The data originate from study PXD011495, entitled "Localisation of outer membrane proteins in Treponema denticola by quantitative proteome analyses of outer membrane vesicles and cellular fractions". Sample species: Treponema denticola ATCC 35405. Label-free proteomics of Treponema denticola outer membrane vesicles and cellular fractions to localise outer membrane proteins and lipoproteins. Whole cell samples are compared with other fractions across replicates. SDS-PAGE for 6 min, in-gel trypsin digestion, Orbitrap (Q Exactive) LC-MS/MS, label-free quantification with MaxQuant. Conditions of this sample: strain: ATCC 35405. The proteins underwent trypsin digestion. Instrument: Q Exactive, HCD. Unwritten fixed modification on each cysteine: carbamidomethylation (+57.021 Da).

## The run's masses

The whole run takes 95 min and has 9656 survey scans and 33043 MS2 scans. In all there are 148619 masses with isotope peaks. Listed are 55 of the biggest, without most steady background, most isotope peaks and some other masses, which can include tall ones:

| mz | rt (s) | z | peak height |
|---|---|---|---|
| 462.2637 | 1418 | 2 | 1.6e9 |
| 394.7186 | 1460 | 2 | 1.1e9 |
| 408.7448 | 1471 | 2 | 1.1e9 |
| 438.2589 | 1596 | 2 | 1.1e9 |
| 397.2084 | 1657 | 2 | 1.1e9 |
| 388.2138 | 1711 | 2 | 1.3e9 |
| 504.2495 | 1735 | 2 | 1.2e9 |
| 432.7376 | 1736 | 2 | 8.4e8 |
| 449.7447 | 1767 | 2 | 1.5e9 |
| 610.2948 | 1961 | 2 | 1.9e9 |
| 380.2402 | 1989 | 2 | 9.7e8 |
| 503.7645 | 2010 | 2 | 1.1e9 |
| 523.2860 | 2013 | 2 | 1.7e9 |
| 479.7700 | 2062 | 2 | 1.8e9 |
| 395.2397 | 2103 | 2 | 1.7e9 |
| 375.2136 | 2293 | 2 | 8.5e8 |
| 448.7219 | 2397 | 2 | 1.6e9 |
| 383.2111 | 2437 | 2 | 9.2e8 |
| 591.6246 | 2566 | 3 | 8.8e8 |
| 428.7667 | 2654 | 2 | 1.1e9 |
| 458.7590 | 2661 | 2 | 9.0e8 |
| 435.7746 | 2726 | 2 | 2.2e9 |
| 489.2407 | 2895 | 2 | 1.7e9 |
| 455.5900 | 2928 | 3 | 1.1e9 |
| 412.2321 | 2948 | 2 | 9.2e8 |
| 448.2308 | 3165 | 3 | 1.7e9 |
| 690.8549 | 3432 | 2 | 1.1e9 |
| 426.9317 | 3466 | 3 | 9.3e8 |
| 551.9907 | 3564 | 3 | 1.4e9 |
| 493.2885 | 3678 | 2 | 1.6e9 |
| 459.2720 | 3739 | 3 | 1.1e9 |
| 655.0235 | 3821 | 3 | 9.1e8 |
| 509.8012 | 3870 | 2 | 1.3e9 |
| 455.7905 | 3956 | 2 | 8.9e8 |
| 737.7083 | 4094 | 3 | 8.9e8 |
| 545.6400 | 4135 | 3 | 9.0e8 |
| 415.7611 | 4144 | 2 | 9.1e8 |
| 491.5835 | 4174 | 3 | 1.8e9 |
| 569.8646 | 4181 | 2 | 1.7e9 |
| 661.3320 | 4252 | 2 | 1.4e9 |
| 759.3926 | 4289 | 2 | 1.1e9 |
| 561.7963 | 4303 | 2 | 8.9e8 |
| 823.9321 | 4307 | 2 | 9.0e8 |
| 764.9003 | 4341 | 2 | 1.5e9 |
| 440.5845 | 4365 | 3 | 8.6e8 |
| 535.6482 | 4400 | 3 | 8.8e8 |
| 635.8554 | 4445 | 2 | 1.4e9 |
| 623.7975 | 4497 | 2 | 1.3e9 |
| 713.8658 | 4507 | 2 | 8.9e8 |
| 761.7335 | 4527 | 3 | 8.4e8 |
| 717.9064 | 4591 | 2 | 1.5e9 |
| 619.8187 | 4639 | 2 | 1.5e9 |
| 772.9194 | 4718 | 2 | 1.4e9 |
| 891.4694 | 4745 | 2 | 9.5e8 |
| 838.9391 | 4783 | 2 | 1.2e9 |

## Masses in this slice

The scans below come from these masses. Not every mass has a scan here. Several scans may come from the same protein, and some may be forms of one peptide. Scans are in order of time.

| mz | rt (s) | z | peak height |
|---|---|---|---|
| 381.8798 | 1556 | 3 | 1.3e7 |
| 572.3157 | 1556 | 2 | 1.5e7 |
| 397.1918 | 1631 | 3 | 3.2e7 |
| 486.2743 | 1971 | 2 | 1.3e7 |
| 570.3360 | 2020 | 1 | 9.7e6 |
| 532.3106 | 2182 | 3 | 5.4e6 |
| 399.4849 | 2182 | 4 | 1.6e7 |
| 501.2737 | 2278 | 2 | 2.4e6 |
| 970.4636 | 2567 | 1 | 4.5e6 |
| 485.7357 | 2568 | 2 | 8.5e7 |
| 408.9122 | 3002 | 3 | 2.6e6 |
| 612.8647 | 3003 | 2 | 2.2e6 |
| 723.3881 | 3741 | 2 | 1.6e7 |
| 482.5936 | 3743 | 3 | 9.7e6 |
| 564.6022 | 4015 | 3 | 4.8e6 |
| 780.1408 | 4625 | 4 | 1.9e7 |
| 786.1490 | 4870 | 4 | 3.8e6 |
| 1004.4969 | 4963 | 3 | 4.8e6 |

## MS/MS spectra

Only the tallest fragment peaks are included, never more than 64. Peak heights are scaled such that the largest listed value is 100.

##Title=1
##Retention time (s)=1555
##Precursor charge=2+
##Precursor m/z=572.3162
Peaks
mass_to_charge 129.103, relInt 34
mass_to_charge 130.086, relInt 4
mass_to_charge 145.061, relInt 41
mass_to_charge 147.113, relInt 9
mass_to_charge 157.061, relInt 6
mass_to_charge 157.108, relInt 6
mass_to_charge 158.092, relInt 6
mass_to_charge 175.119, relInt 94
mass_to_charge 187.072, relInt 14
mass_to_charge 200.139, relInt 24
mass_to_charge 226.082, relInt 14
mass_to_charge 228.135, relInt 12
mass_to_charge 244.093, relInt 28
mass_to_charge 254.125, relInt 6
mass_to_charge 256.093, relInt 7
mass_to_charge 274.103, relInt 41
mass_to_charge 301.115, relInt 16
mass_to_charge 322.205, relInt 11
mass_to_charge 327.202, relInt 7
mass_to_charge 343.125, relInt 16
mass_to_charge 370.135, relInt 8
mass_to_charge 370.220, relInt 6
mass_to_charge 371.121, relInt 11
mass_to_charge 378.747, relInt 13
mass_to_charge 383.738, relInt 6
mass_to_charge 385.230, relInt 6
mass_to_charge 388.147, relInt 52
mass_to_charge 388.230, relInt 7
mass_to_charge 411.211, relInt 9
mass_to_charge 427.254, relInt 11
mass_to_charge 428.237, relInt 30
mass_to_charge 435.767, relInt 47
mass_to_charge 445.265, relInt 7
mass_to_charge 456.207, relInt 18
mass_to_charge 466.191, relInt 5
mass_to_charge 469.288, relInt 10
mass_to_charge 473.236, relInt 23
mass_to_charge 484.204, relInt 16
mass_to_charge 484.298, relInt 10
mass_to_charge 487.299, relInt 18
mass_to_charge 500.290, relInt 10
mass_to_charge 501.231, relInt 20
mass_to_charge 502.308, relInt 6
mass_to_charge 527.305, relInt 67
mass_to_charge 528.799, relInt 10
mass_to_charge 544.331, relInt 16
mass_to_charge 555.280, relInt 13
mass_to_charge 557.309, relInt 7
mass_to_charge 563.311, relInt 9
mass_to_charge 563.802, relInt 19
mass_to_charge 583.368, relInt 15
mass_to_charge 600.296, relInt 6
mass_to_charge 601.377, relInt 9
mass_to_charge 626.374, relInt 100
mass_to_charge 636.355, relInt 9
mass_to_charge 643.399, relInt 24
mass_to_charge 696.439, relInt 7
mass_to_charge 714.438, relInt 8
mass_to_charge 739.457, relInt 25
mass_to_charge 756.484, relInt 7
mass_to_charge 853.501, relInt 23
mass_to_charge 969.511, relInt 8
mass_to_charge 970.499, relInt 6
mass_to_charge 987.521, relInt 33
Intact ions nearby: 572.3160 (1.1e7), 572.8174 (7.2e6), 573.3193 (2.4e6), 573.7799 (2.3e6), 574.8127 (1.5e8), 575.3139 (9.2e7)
Peak identities: 175.119 = y1 +R, 445.265 = y3 +NR, 544.331 = y4 +V, 643.399 = y5 +V, 322.205 = y5²⁺, 756.484 = y6 +I, 378.747 = y6²⁺, 435.767 = y7²⁺ +N, 500.290 = y8²⁺ +E, 528.799 = y9²⁺ +G, 145.061 = b2 +SG, 274.103 = b3 +E, 388.147 = b4 +N, 501.231 = b5 +I, 600.296 = b6 +V, 969.511 = b9 +VNR, 157.108 = y1-H2O, 158.092 = y1-NH3, 428.237 = y3-NH3, 527.305 = y4-NH3, 626.374 = y5-NH3, 739.457 = y6-NH3, 853.501 = y7-NH3, 427.254 = y7-NH3²⁺, 256.093 = b3-H2O, 370.135 = b4-H2O, 371.121 = b4-NH3, 484.204 = b5-NH3, 473.236 = a5, 563.311 = precursor-H2O²⁺, 563.802 = precursor-NH3²⁺, 187.072 = internal-GE, 200.139 = internal-NI-CO, 226.082 = internal-EN-H2O, 228.135 = internal-NI, 244.093 = internal-EN, 301.115 = internal-GEN, 327.202 = internal-NIV, 370.220 = internal-VNR, 469.288 = internal-VVNR
Top hit: SGENIVVNRR (prob. 0.99)
Protein: Cytidylate kinase (cmk, Q73KY7)

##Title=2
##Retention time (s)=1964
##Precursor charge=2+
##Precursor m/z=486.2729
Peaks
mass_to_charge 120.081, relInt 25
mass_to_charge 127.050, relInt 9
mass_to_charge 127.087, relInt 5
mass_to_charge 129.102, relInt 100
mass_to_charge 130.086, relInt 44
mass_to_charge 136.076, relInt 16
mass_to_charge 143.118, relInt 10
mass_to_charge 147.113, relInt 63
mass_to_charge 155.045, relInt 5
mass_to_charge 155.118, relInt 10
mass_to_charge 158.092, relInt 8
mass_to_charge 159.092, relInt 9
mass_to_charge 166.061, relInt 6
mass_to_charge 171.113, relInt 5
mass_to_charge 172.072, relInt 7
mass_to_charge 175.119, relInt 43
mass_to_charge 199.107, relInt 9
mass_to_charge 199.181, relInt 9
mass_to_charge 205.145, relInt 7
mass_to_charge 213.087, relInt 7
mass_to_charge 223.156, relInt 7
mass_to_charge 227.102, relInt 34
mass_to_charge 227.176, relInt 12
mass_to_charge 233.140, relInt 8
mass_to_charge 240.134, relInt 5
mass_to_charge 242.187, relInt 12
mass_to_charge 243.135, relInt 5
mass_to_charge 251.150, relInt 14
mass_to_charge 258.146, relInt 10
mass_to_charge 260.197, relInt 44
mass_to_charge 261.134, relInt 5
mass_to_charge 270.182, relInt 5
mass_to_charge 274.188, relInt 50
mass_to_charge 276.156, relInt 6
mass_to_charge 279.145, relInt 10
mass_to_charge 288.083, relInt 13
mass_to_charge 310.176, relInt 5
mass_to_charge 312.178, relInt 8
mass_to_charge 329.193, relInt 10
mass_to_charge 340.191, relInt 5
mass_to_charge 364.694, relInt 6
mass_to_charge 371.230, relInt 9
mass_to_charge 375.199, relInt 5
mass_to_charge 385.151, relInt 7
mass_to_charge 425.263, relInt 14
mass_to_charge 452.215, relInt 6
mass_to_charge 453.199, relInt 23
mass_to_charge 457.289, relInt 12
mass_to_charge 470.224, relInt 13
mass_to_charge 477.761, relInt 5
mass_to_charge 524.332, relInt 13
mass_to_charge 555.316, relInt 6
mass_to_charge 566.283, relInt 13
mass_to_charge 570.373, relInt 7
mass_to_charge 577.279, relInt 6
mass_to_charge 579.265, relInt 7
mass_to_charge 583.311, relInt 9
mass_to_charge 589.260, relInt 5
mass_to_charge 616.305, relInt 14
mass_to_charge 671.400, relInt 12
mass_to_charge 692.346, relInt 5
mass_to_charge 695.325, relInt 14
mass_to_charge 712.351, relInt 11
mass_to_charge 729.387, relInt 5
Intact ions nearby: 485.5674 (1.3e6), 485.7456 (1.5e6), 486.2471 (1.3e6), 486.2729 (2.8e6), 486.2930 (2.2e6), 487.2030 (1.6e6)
Peak identities: 147.113 = y1 +K, 260.197 = y2 +L, 155.118 = b1 +[Delta:H(2)C(2)]-K, 470.224 = b4 +GEE, 583.311 = b5 +I, 712.351 = b6 +E, 129.102 = y1-H2O, 130.086 = y1-NH3, 242.187 = y2-H2O, 371.230 = y3-H2O, 452.215 = b4-H2O, 453.199 = b4-NH3, 227.102 = b4-NH3²⁺, 566.283 = b5-NH3, 695.325 = b6-NH3, 555.316 = a5, 477.761 = precursor-NH3²⁺
Top hit: [Delta:H(2)C(2)]-KGEEIELK (prob. 0.90)
Protein: Cytidylate kinase (cmk, Q73KY7)

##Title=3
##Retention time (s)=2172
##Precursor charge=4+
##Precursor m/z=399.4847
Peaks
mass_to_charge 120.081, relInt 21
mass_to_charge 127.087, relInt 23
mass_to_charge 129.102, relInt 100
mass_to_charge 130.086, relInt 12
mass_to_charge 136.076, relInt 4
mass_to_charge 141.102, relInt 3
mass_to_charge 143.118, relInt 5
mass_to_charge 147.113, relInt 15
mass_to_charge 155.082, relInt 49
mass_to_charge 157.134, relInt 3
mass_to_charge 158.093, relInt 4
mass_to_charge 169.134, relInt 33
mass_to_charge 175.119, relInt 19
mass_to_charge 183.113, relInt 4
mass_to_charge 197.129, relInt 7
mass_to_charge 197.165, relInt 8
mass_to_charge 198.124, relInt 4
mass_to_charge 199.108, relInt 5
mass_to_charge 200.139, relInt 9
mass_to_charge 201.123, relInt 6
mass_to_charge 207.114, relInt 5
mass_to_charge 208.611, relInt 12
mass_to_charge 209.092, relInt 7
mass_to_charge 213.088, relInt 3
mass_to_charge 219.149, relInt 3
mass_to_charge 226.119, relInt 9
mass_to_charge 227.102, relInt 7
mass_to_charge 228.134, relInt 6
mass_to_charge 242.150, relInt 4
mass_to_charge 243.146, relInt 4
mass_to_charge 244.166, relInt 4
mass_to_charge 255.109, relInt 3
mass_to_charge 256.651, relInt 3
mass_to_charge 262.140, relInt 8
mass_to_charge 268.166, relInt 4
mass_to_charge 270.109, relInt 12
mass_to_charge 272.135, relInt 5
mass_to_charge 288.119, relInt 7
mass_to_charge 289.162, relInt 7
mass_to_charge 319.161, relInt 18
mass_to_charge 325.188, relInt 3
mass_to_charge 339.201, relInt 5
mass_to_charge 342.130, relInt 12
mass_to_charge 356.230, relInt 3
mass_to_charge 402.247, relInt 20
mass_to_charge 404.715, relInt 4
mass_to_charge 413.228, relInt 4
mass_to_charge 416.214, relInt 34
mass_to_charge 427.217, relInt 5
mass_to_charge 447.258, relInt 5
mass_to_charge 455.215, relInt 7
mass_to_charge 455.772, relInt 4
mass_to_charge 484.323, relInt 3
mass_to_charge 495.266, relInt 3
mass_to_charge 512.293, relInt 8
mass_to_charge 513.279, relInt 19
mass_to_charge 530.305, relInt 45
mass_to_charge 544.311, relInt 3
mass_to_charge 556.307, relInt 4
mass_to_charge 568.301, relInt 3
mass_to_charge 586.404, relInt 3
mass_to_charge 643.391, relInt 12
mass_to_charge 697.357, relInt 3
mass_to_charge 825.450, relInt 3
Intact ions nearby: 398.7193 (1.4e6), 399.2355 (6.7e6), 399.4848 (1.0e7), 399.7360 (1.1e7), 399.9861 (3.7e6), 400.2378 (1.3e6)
Peak identities: 147.113 = y1 +K, 262.140 = y2 +D, 319.161 = y3 +G, 416.214 = y4 +P, 208.611 = y4²⁺, 544.311 = y5 +K, 556.307 = y10²⁺, 356.230 = b3 +KIN, 484.323 = b4 +K, 825.450 = b7 +PED, 413.228 = b7²⁺, 129.102 = y1-H2O, 130.086 = y1-NH3, 339.201 = b3-NH3, 404.715 = b7-NH3²⁺
Top hit: KINKPEDILKPGDK (prob. 0.98)
Protein: Cytidylate kinase (cmk, Q73KY7)

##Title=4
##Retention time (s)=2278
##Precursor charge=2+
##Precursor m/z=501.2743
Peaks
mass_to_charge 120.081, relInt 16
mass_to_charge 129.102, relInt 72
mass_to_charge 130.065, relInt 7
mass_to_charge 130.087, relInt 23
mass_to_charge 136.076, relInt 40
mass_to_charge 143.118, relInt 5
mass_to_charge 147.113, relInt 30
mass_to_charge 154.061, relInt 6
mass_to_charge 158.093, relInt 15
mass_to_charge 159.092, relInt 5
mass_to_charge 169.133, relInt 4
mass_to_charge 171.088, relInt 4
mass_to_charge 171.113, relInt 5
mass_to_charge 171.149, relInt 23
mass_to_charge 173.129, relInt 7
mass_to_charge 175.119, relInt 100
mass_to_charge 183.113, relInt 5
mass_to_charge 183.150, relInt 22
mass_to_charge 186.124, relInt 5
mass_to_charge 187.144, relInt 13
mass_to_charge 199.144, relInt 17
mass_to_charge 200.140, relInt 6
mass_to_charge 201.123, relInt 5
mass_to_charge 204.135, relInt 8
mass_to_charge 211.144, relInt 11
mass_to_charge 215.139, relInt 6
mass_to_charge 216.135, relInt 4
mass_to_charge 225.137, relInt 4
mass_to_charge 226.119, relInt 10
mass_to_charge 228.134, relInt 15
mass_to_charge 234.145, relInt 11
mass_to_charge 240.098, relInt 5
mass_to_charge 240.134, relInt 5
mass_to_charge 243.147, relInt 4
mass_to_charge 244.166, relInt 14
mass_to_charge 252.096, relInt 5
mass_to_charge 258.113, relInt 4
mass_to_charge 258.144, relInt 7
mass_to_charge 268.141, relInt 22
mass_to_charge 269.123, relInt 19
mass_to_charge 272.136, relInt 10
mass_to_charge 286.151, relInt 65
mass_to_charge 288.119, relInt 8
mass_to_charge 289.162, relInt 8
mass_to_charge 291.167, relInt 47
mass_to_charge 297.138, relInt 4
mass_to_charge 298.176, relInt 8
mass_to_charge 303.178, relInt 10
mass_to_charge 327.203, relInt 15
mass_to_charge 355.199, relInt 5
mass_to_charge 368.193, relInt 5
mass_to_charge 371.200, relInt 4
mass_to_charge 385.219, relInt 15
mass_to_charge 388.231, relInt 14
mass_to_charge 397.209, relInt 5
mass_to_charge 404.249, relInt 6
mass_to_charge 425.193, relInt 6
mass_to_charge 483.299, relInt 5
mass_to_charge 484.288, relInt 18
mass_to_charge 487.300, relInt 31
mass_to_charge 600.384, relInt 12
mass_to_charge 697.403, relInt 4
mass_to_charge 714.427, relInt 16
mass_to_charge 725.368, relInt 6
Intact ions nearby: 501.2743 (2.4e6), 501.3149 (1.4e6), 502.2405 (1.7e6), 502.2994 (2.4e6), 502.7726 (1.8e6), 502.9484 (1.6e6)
Peak identities: 175.119 = y1 +R, 289.162 = y2 +N, 388.231 = y3 +V, 487.300 = y4 +V, 600.384 = y5 +I, 714.427 = y6 +N, 288.119 = b3 +SGE[Methyl], 158.093 = y1-NH3, 272.136 = y2-NH3, 371.200 = y3-NH3, 697.403 = y6-NH3, 327.203 = internal-NIV
Top hit: SGE[Methyl]NIVVNR (prob. 0.85)
Protein: Cytidylate kinase (cmk, Q73KY7)

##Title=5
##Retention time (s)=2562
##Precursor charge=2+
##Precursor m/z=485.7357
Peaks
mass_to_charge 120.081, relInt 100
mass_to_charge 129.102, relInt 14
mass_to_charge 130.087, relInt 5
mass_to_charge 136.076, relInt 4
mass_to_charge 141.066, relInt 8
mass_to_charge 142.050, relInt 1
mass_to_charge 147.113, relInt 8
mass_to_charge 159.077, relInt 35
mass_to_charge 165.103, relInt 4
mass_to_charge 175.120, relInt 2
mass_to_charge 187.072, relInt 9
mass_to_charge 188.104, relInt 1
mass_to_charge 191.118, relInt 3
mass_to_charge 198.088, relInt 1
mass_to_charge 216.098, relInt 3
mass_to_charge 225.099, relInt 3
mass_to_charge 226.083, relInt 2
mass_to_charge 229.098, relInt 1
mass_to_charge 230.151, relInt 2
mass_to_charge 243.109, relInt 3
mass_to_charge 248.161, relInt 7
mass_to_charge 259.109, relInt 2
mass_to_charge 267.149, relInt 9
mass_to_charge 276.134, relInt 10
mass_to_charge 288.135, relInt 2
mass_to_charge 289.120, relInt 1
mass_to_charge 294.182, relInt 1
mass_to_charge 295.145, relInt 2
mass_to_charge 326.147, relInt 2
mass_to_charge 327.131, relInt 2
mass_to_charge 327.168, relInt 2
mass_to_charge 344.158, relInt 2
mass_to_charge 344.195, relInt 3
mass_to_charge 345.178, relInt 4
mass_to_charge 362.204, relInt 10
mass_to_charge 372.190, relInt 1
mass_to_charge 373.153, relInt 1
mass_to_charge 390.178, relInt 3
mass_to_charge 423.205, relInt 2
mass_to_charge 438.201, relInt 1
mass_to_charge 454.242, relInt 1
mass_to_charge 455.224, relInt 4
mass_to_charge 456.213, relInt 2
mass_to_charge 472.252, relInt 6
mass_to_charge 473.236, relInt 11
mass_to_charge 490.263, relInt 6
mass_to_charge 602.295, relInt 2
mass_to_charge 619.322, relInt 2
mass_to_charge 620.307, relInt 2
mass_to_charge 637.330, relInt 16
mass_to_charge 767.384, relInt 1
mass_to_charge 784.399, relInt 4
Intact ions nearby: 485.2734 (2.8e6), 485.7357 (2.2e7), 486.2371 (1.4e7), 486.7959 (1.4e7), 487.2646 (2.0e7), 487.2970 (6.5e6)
Peak identities: 147.113 = y1 +K, 248.161 = y2 +T, 362.204 = y3 +N, 490.263 = y4 +Q, 637.330 = y5 +F, 784.399 = y6 +F, 187.072 = b2 +DA, 129.102 = y1-H2O, 130.087 = y1-NH3, 230.151 = y2-H2O, 344.195 = y3-H2O, 345.178 = y3-NH3, 472.252 = y4-H2O, 473.236 = y4-NH3, 619.322 = y5-H2O, 620.307 = y5-NH3, 159.077 = a2, 188.104 = internal-NT-CO, 198.088 = internal-NT-H2O, 216.098 = internal-NT, 243.109 = internal-QN, 267.149 = internal-FF-CO, 276.134 = internal-FQ, 295.145 = internal-FF, 326.147 = internal-QNT-H2O, 344.158 = internal-QNT, 390.178 = internal-FQN, 423.205 = internal-FFQ, 120.081 = F immonium
Top hit: DAFFQNTK (prob. 0.99)
Protein: Cytidylate kinase (cmk, Q73KY7)

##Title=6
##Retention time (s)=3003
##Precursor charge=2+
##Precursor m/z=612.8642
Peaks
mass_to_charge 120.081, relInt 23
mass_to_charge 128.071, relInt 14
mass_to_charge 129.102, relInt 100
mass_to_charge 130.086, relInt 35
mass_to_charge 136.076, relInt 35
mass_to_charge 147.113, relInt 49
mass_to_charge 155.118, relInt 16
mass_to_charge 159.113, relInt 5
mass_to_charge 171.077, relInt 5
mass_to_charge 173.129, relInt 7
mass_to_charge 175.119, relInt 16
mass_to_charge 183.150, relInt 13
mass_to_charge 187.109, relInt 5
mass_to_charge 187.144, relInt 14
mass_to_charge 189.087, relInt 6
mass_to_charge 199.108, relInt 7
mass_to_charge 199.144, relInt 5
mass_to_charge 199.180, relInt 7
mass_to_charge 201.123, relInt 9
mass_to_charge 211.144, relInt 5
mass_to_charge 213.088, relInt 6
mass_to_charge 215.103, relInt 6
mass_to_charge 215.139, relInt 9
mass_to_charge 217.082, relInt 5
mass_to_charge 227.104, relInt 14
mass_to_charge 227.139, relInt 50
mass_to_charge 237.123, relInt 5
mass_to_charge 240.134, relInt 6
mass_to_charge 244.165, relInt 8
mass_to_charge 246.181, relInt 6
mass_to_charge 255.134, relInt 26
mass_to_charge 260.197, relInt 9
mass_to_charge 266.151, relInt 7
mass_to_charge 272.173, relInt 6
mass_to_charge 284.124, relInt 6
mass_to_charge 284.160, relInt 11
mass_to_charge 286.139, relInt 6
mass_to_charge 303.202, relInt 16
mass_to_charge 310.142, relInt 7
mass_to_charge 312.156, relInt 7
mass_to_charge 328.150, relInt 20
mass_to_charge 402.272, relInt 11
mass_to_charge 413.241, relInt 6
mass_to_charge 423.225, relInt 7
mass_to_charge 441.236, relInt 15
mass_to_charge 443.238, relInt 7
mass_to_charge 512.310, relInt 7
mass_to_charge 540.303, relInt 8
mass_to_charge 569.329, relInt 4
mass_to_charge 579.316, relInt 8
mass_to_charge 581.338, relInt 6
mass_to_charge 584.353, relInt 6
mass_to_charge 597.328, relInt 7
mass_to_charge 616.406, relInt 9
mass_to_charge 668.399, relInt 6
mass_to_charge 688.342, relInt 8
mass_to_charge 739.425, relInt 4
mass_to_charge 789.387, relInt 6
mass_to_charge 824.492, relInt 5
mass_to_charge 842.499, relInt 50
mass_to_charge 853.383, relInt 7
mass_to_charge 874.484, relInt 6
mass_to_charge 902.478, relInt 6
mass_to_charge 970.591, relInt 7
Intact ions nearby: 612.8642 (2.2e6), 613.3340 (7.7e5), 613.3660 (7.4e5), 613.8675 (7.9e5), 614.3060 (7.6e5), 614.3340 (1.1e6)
Peak identities: 147.113 = y1 +K, 246.181 = y2 +V, 303.202 = y3 +G, 402.272 = y4 +V, 616.406 = y6 +TL, 842.499 = y8 +PE, 970.591 = y9 +K, 255.134 = b2 +[Delta:H(2)C(2)]-VE, 129.102 = y1-H2O, 130.086 = y1-NH3, 824.492 = y8-H2O, 413.241 = y8-NH3²⁺, 237.123 = b2-H2O, 227.139 = a2, 310.142 = internal-PET-H2O, 328.150 = internal-PET, 441.236 = internal-PETL, 540.303 = internal-PETLV, 597.328 = internal-PETLVG
Top hit: [Delta:H(2)C(2)]-VEKPETLVGVK (prob. 0.90)
Protein: Cytidylate kinase (cmk, Q73KY7)

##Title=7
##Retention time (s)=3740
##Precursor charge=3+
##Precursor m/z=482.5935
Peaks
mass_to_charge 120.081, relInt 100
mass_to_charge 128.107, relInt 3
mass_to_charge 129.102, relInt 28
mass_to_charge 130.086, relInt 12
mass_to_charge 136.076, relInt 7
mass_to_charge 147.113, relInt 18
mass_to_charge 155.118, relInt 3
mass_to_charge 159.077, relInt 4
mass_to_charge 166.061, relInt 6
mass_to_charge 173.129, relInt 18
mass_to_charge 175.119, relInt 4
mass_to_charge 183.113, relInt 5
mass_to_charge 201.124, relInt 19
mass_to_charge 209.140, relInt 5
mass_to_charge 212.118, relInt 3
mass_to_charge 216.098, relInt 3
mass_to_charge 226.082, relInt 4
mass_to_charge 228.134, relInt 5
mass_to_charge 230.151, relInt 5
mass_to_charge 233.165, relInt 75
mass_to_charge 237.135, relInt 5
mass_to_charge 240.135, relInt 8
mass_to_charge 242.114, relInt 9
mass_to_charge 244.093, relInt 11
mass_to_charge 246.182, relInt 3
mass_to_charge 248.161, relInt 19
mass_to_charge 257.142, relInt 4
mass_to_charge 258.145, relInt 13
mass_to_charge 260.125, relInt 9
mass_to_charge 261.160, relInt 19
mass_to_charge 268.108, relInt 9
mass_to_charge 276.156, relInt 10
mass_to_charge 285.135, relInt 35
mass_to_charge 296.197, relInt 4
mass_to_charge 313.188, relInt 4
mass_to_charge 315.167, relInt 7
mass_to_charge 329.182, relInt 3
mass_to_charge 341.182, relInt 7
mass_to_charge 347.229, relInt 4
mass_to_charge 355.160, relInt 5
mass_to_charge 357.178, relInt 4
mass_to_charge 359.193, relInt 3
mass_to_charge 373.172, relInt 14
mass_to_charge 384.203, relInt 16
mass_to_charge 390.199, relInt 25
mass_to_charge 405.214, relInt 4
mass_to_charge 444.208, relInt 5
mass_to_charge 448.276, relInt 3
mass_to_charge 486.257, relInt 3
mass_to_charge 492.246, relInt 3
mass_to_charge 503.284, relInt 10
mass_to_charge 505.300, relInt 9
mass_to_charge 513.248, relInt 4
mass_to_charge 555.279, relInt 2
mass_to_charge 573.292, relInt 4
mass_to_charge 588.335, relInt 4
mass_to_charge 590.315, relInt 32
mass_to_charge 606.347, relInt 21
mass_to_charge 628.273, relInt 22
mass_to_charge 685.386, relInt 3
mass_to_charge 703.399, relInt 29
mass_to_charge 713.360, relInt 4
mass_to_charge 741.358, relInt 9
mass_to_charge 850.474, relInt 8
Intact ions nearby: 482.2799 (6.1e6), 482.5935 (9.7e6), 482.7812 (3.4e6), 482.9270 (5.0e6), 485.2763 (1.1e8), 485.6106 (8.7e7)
Peak identities: 147.113 = y1 +K, 248.161 = y2 +T, 347.229 = y3 +V, 448.276 = y4 +T, 505.300 = y5 +G, 606.347 = y6 +T, 285.135 = b2 +FH, 384.203 = b3 +V, 513.248 = b4 +E, 628.273 = b5 +D, 741.358 = b6 +I, 129.102 = y1-H2O, 130.086 = y1-NH3, 230.151 = y2-H2O, 588.335 = y6-H2O, 257.142 = a2, 713.360 = a6, 240.135 = internal-VTG-H2O, 242.114 = internal-TGT-H2O, 258.145 = internal-VTG, 260.125 = internal-TGT, 359.193 = internal-VTGT, 120.081 = F immonium
Top hit: FHVEDIVTGTVTK (prob. 0.99)
Protein: Cytidylate kinase (cmk, Q73KY7)

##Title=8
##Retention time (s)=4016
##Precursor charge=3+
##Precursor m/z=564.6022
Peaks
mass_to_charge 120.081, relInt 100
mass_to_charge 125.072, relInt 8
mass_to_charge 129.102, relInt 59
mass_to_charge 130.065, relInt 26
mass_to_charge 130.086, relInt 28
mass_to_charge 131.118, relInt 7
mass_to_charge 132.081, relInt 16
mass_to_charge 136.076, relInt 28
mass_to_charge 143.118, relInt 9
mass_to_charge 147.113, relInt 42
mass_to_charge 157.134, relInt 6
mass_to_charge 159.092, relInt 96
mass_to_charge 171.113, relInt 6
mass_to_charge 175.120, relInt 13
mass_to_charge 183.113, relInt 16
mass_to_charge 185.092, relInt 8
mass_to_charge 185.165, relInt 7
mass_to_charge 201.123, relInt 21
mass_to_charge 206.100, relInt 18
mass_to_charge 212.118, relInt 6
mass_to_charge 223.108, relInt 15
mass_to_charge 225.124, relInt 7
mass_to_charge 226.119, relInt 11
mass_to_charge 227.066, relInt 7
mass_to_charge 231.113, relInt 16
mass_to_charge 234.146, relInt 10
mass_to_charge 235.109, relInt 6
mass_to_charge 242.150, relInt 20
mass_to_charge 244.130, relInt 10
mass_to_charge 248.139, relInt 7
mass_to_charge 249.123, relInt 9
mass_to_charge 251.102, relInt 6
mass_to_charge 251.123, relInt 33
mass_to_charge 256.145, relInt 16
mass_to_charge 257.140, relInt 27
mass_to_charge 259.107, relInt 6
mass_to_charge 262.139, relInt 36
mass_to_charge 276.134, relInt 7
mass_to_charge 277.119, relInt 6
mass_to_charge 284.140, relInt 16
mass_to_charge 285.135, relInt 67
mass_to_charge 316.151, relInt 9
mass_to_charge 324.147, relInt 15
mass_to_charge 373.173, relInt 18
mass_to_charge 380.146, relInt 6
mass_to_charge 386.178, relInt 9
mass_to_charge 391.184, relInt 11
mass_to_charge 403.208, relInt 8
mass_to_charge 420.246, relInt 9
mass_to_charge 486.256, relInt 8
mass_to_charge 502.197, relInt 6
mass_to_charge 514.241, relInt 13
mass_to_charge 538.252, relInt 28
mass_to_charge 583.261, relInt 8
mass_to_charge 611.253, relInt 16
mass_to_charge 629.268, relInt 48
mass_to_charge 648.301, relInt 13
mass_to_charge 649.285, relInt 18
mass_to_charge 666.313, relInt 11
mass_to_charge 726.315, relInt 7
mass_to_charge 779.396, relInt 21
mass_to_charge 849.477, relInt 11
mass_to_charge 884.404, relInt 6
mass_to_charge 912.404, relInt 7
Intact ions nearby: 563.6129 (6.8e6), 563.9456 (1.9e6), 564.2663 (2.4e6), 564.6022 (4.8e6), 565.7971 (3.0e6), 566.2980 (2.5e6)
Peak identities: 147.113 = y1 +K, 262.139 = y2 +D, 391.184 = y3 +E, 538.252 = y4 +F, 666.313 = y5 +Q, 779.396 = y6 +L, 285.135 = b2 +HF, 514.241 = b4 +TQ, 629.268 = b5 +D, 726.315 = b6 +P, 912.404 = b7 +W, 129.102 = y1-H2O, 130.086 = y1-NH3, 244.130 = y2-H2O, 373.173 = y3-H2O, 648.301 = y5-H2O, 649.285 = y5-NH3, 611.253 = b5-H2O, 257.140 = a2, 884.404 = a7, 231.113 = internal-FT-H2O, 242.150 = internal-LQ, 248.139 = internal-QF-CO, 249.123 = internal-FT, 256.145 = internal-PW-CO, 259.107 = internal-FE-H2O, 276.134 = internal-QF, 277.119 = internal-FE, 284.140 = internal-PW, 120.081 = F immonium, 159.092 = W immonium
Top hit: HFTQDPWLQFEDK as its M+1 isotope (prob. 0.99)
Protein: Cytidylate kinase (cmk, Q73KY7)

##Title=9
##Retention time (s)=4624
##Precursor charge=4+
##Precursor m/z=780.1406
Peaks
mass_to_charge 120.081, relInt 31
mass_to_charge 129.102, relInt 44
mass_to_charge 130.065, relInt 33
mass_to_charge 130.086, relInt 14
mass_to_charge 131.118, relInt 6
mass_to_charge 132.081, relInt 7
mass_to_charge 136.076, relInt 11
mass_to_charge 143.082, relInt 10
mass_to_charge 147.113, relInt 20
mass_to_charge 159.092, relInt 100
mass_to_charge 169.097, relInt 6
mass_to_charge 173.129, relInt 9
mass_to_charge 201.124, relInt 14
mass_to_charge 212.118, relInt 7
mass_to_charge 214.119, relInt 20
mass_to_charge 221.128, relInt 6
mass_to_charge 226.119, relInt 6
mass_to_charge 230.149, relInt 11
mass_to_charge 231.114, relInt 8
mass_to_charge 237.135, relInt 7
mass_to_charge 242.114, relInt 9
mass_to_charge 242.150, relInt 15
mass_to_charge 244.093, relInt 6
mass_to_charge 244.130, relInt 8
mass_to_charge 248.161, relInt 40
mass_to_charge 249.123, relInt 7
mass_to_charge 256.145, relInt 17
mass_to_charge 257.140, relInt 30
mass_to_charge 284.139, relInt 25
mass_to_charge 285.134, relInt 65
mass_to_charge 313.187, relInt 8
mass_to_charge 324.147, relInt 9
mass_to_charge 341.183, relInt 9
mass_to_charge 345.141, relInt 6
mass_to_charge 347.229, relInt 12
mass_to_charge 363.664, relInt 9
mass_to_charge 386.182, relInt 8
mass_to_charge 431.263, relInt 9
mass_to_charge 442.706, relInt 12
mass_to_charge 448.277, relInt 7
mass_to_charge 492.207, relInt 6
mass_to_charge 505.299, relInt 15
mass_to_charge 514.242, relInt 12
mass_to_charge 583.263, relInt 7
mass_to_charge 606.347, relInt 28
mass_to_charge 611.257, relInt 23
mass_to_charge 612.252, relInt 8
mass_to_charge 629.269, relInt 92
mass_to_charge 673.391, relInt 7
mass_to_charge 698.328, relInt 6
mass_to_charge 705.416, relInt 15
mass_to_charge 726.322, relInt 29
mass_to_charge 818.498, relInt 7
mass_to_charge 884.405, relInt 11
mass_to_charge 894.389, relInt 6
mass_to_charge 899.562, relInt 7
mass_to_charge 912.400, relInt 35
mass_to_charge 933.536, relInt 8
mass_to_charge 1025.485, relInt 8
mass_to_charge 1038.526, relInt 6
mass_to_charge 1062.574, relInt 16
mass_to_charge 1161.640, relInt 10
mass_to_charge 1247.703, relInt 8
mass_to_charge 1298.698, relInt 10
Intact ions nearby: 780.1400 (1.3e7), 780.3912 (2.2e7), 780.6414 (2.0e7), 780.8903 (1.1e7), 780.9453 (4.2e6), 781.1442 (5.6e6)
Compared with scan 7, this peptide measures about 1671.77 Da heavier. Recurring here: that scan's y1, y2, y3, y4, y5 and y6.
Peak identities: 147.113 = y1 +K, 248.161 = y2 +T, 347.229 = y3 +V, 448.277 = y4 +T, 505.299 = y5 +G, 606.347 = y6 +T, 705.416 = y7 +V, 818.498 = y8 +I, 1062.574 = y10 +ED, 1161.640 = y11 +V, 1298.698 = y12 +H, 285.134 = b2 +HF, 386.182 = b3 +T, 514.242 = b4 +Q, 629.269 = b5 +D, 726.322 = b6 +P, 363.664 = b6²⁺, 912.400 = b7 +W, 1025.485 = b8 +L, 129.102 = y1-H2O, 130.086 = y1-NH3, 230.149 = y2-H2O, 1038.526 = y18-NH3²⁺, 611.257 = b5-H2O, 894.389 = b7-H2O, 257.140 = a2, 698.328 = a6, 884.405 = a7, 173.129 = internal-VT-CO, 201.124 = internal-VT, 221.128 = internal-FT-CO, 231.114 = internal-FT-H2O, 237.135 = internal-HV, 242.150 = internal-LQ, 244.093 = internal-QD, 244.130 = internal-DK, 249.123 = internal-FT, 256.145 = internal-PW-CO, 284.139 = internal-PW, 345.141 = internal-TQD, 492.207 = internal-FTQD, 120.081 = F immonium, 159.092 = W immonium
Top hit: HFTQDPWLQFEDKFHVEDIVTGTVTK (prob. 0.99)
Protein: Cytidylate kinase (cmk, Q73KY7)

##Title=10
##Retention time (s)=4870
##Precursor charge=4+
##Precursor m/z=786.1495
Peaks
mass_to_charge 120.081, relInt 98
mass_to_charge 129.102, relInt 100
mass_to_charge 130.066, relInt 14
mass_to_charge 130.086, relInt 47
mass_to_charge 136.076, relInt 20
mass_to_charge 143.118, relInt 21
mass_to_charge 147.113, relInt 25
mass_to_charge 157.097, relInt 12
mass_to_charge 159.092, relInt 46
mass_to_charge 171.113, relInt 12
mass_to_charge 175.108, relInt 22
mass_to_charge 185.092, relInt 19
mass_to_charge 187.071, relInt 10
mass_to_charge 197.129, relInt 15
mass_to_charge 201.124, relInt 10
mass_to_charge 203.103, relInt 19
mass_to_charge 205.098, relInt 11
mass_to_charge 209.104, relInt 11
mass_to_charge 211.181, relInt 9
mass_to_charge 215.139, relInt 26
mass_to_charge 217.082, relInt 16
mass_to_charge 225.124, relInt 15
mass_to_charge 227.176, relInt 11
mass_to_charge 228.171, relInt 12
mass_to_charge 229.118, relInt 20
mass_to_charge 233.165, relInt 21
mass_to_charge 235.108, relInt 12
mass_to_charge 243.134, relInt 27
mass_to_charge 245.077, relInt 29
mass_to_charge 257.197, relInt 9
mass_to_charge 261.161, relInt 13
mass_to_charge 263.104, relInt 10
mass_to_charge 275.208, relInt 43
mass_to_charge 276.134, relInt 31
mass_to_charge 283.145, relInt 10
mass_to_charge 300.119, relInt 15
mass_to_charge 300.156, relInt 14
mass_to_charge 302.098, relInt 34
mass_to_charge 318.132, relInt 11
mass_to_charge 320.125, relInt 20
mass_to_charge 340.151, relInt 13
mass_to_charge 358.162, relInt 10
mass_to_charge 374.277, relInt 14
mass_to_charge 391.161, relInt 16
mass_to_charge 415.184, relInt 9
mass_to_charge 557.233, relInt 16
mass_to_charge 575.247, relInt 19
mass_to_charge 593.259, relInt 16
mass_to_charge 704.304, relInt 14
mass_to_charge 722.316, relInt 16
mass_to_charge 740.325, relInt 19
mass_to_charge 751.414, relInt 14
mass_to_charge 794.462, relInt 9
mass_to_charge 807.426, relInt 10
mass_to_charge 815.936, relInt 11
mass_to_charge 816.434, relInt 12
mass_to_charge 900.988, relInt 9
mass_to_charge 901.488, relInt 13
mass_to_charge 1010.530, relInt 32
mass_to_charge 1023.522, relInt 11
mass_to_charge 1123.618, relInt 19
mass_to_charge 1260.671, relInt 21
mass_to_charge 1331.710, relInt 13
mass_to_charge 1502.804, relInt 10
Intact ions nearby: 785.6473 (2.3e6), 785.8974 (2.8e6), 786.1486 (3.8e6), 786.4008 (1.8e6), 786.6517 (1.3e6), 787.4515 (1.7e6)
Peak identities: 147.113 = y1 +K, 275.208 = y2 +K, 374.277 = y3 +V, 794.462 = y6 +FSW, 1010.530 = y8 +SE, 1123.618 = y9 +I, 1260.671 = y10 +H, 1331.710 = y11 +A, 751.414 = y13²⁺ +GL, 815.936 = y14²⁺ +E, 900.988 = y16²⁺ +GI, 203.103 = b2 +TT, 318.132 = b3 +D, 593.259 = b6 +FGA, 740.325 = b7 +F, 129.102 = y1-H2O, 130.086 = y1-NH3, 257.197 = y2-H2O, 807.426 = y14-NH3²⁺, 185.092 = b2-H2O, 300.119 = b3-H2O, 575.247 = b6-H2O, 722.316 = b7-H2O, 175.108 = a2, 143.118 = internal-GI-CO, 171.113 = internal-GI, 187.071 = internal-EG, 201.124 = internal-IS, 205.098 = internal-FG, 209.104 = internal-AH, 215.139 = internal-IE-CO, 217.082 = internal-TD, 225.124 = internal-IE-H2O, 228.171 = internal-VK, 229.118 = internal-LD, 233.165 = internal-FI-CO, 235.108 = internal-FS, 243.134 = internal-IE, 245.077 = internal-DE, 261.161 = internal-FI, 263.104 = internal-DF, 276.134 = internal-FGA, 300.156 = internal-EGI, 302.098 = internal-DEG, 320.125 = internal-DFG, 340.151 = internal-ELD-H2O, 358.162 = internal-ELD, 391.161 = internal-DFGA, 415.184 = internal-LDEG, 120.081 = F immonium, 159.092 = W immonium, 816.434 = y14²⁺ isotope, 901.488 = y16²⁺ isotope
Top hit: TTDFGAFIELDEGIEGLAHISEFSWVKK as its M+2 isotope (prob. 0.99)
Protein: Cytidylate kinase (cmk, Q73KY7)

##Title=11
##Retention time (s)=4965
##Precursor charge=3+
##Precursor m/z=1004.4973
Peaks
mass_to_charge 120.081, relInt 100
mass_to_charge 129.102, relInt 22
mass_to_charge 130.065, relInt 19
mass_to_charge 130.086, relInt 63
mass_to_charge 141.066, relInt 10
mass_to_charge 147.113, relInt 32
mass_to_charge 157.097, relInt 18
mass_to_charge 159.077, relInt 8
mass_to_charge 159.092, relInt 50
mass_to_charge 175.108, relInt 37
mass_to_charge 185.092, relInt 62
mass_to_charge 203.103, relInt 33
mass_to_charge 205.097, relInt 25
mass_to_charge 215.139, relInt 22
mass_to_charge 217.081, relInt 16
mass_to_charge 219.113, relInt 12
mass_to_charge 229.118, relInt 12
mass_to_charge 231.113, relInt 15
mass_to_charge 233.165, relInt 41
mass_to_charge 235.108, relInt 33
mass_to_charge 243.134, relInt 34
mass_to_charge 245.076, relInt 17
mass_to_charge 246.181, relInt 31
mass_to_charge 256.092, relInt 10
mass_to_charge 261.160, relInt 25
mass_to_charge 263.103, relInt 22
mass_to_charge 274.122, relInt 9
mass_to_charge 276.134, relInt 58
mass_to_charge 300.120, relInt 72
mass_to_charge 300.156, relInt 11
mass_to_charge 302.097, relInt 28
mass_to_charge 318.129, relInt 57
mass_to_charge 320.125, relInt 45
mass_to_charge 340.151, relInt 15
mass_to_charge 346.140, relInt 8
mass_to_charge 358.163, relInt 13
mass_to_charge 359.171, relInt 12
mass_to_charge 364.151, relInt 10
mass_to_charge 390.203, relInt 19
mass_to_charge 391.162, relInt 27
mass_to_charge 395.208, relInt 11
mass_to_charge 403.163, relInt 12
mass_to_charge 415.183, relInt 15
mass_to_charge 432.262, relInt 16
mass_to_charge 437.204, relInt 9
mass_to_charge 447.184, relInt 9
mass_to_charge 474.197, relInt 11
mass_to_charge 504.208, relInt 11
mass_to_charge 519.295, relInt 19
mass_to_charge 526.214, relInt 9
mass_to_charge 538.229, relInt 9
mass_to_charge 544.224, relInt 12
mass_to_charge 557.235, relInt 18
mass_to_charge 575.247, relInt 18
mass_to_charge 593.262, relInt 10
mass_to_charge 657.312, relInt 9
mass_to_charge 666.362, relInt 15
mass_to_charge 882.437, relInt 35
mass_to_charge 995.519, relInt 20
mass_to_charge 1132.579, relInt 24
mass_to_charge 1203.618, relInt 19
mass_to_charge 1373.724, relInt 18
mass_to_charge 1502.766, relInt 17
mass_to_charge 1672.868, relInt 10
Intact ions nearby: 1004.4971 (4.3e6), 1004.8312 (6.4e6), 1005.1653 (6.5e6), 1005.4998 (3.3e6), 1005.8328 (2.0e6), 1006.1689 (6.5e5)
Peak identities: 147.113 = y1 +K, 246.181 = y2 +V, 432.262 = y3 +W, 519.295 = y4 +S, 666.362 = y5 +F, 882.437 = y7 +SE, 995.519 = y8 +I, 1132.579 = y9 +H, 1203.618 = y10 +A, 1373.724 = y12 +GL, 1502.766 = y13 +E, 1672.868 = y15 +GI, 203.103 = b2 +TT, 318.129 = b3 +D, 593.262 = b6 +FGA, 129.102 = y1-H2O, 130.086 = y1-NH3, 185.092 = b2-H2O, 300.120 = b3-H2O, 447.184 = b4-H2O, 504.208 = b5-H2O, 575.247 = b6-H2O, 175.108 = a2, 205.097 = internal-FG, 215.139 = internal-IE-CO, 217.081 = internal-TD, 219.113 = internal-AF, 229.118 = internal-LD, 233.165 = internal-FI-CO, 235.108 = internal-FS, 243.134 = internal-IE, 245.076 = internal-DE, 261.160 = internal-FI, 263.103 = internal-DF, 276.134 = internal-FGA, 300.156 = internal-EGI, 302.097 = internal-DEG, 320.125 = internal-DFG, 340.151 = internal-ELD-H2O, 346.140 = internal-TDF-H2O, 358.163 = internal-ELD, 364.151 = internal-TDF, 390.203 = internal-FIE, 391.162 = internal-DFGA, 415.183 = internal-LDEG, 120.081 = F immonium, 159.092 = W immonium
Top hit: TTDFGAFIELDEGIEGLAHISEFSWVK (prob. 0.99)
Protein: Cytidylate kinase (cmk, Q73KY7)

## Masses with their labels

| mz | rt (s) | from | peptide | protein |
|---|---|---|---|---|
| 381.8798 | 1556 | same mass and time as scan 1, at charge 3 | SGENIVVNRR | cmk |
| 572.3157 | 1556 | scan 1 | SGENIVVNRR | cmk |
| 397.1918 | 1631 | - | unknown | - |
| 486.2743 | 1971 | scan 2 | [Delta:H(2)C(2)]-KGEEIELK | cmk |
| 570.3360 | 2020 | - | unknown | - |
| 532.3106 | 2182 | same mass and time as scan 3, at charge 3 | KINKPEDILKPGDK | cmk |
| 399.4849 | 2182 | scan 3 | KINKPEDILKPGDK | cmk |
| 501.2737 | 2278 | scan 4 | SGE[Methyl]NIVVNR | cmk |
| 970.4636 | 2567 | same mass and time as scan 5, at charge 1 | DAFFQNTK | cmk |
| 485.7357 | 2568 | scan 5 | DAFFQNTK | cmk |
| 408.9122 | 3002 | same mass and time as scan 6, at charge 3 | [Delta:H(2)C(2)]-VEKPETLVGVK | cmk |
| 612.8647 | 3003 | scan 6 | [Delta:H(2)C(2)]-VEKPETLVGVK | cmk |
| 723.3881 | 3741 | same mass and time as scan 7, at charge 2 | FHVEDIVTGTVTK | cmk |
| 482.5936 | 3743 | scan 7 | FHVEDIVTGTVTK | cmk |
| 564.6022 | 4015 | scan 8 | HFTQDPWLQFEDK as its M+1 isotope | cmk |
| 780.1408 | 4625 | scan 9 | HFTQDPWLQFEDKFHVEDIVTGTVTK | cmk |
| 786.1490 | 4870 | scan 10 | TTDFGAFIELDEGIEGLAHISEFSWVKK as its M+2 isotope | cmk |
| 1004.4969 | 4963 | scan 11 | TTDFGAFIELDEGIEGLAHISEFSWVK | cmk |

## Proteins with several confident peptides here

- Scans 1, 2, 3, 4, 5, 6, 7, 8, 9, 10 and 11: 11 peptides of Cytidylate kinase (cmk, Q73KY7). These scans cover residues 389-399, 413-422, 434-441, 488-495 and 512-578 of its 811 residues.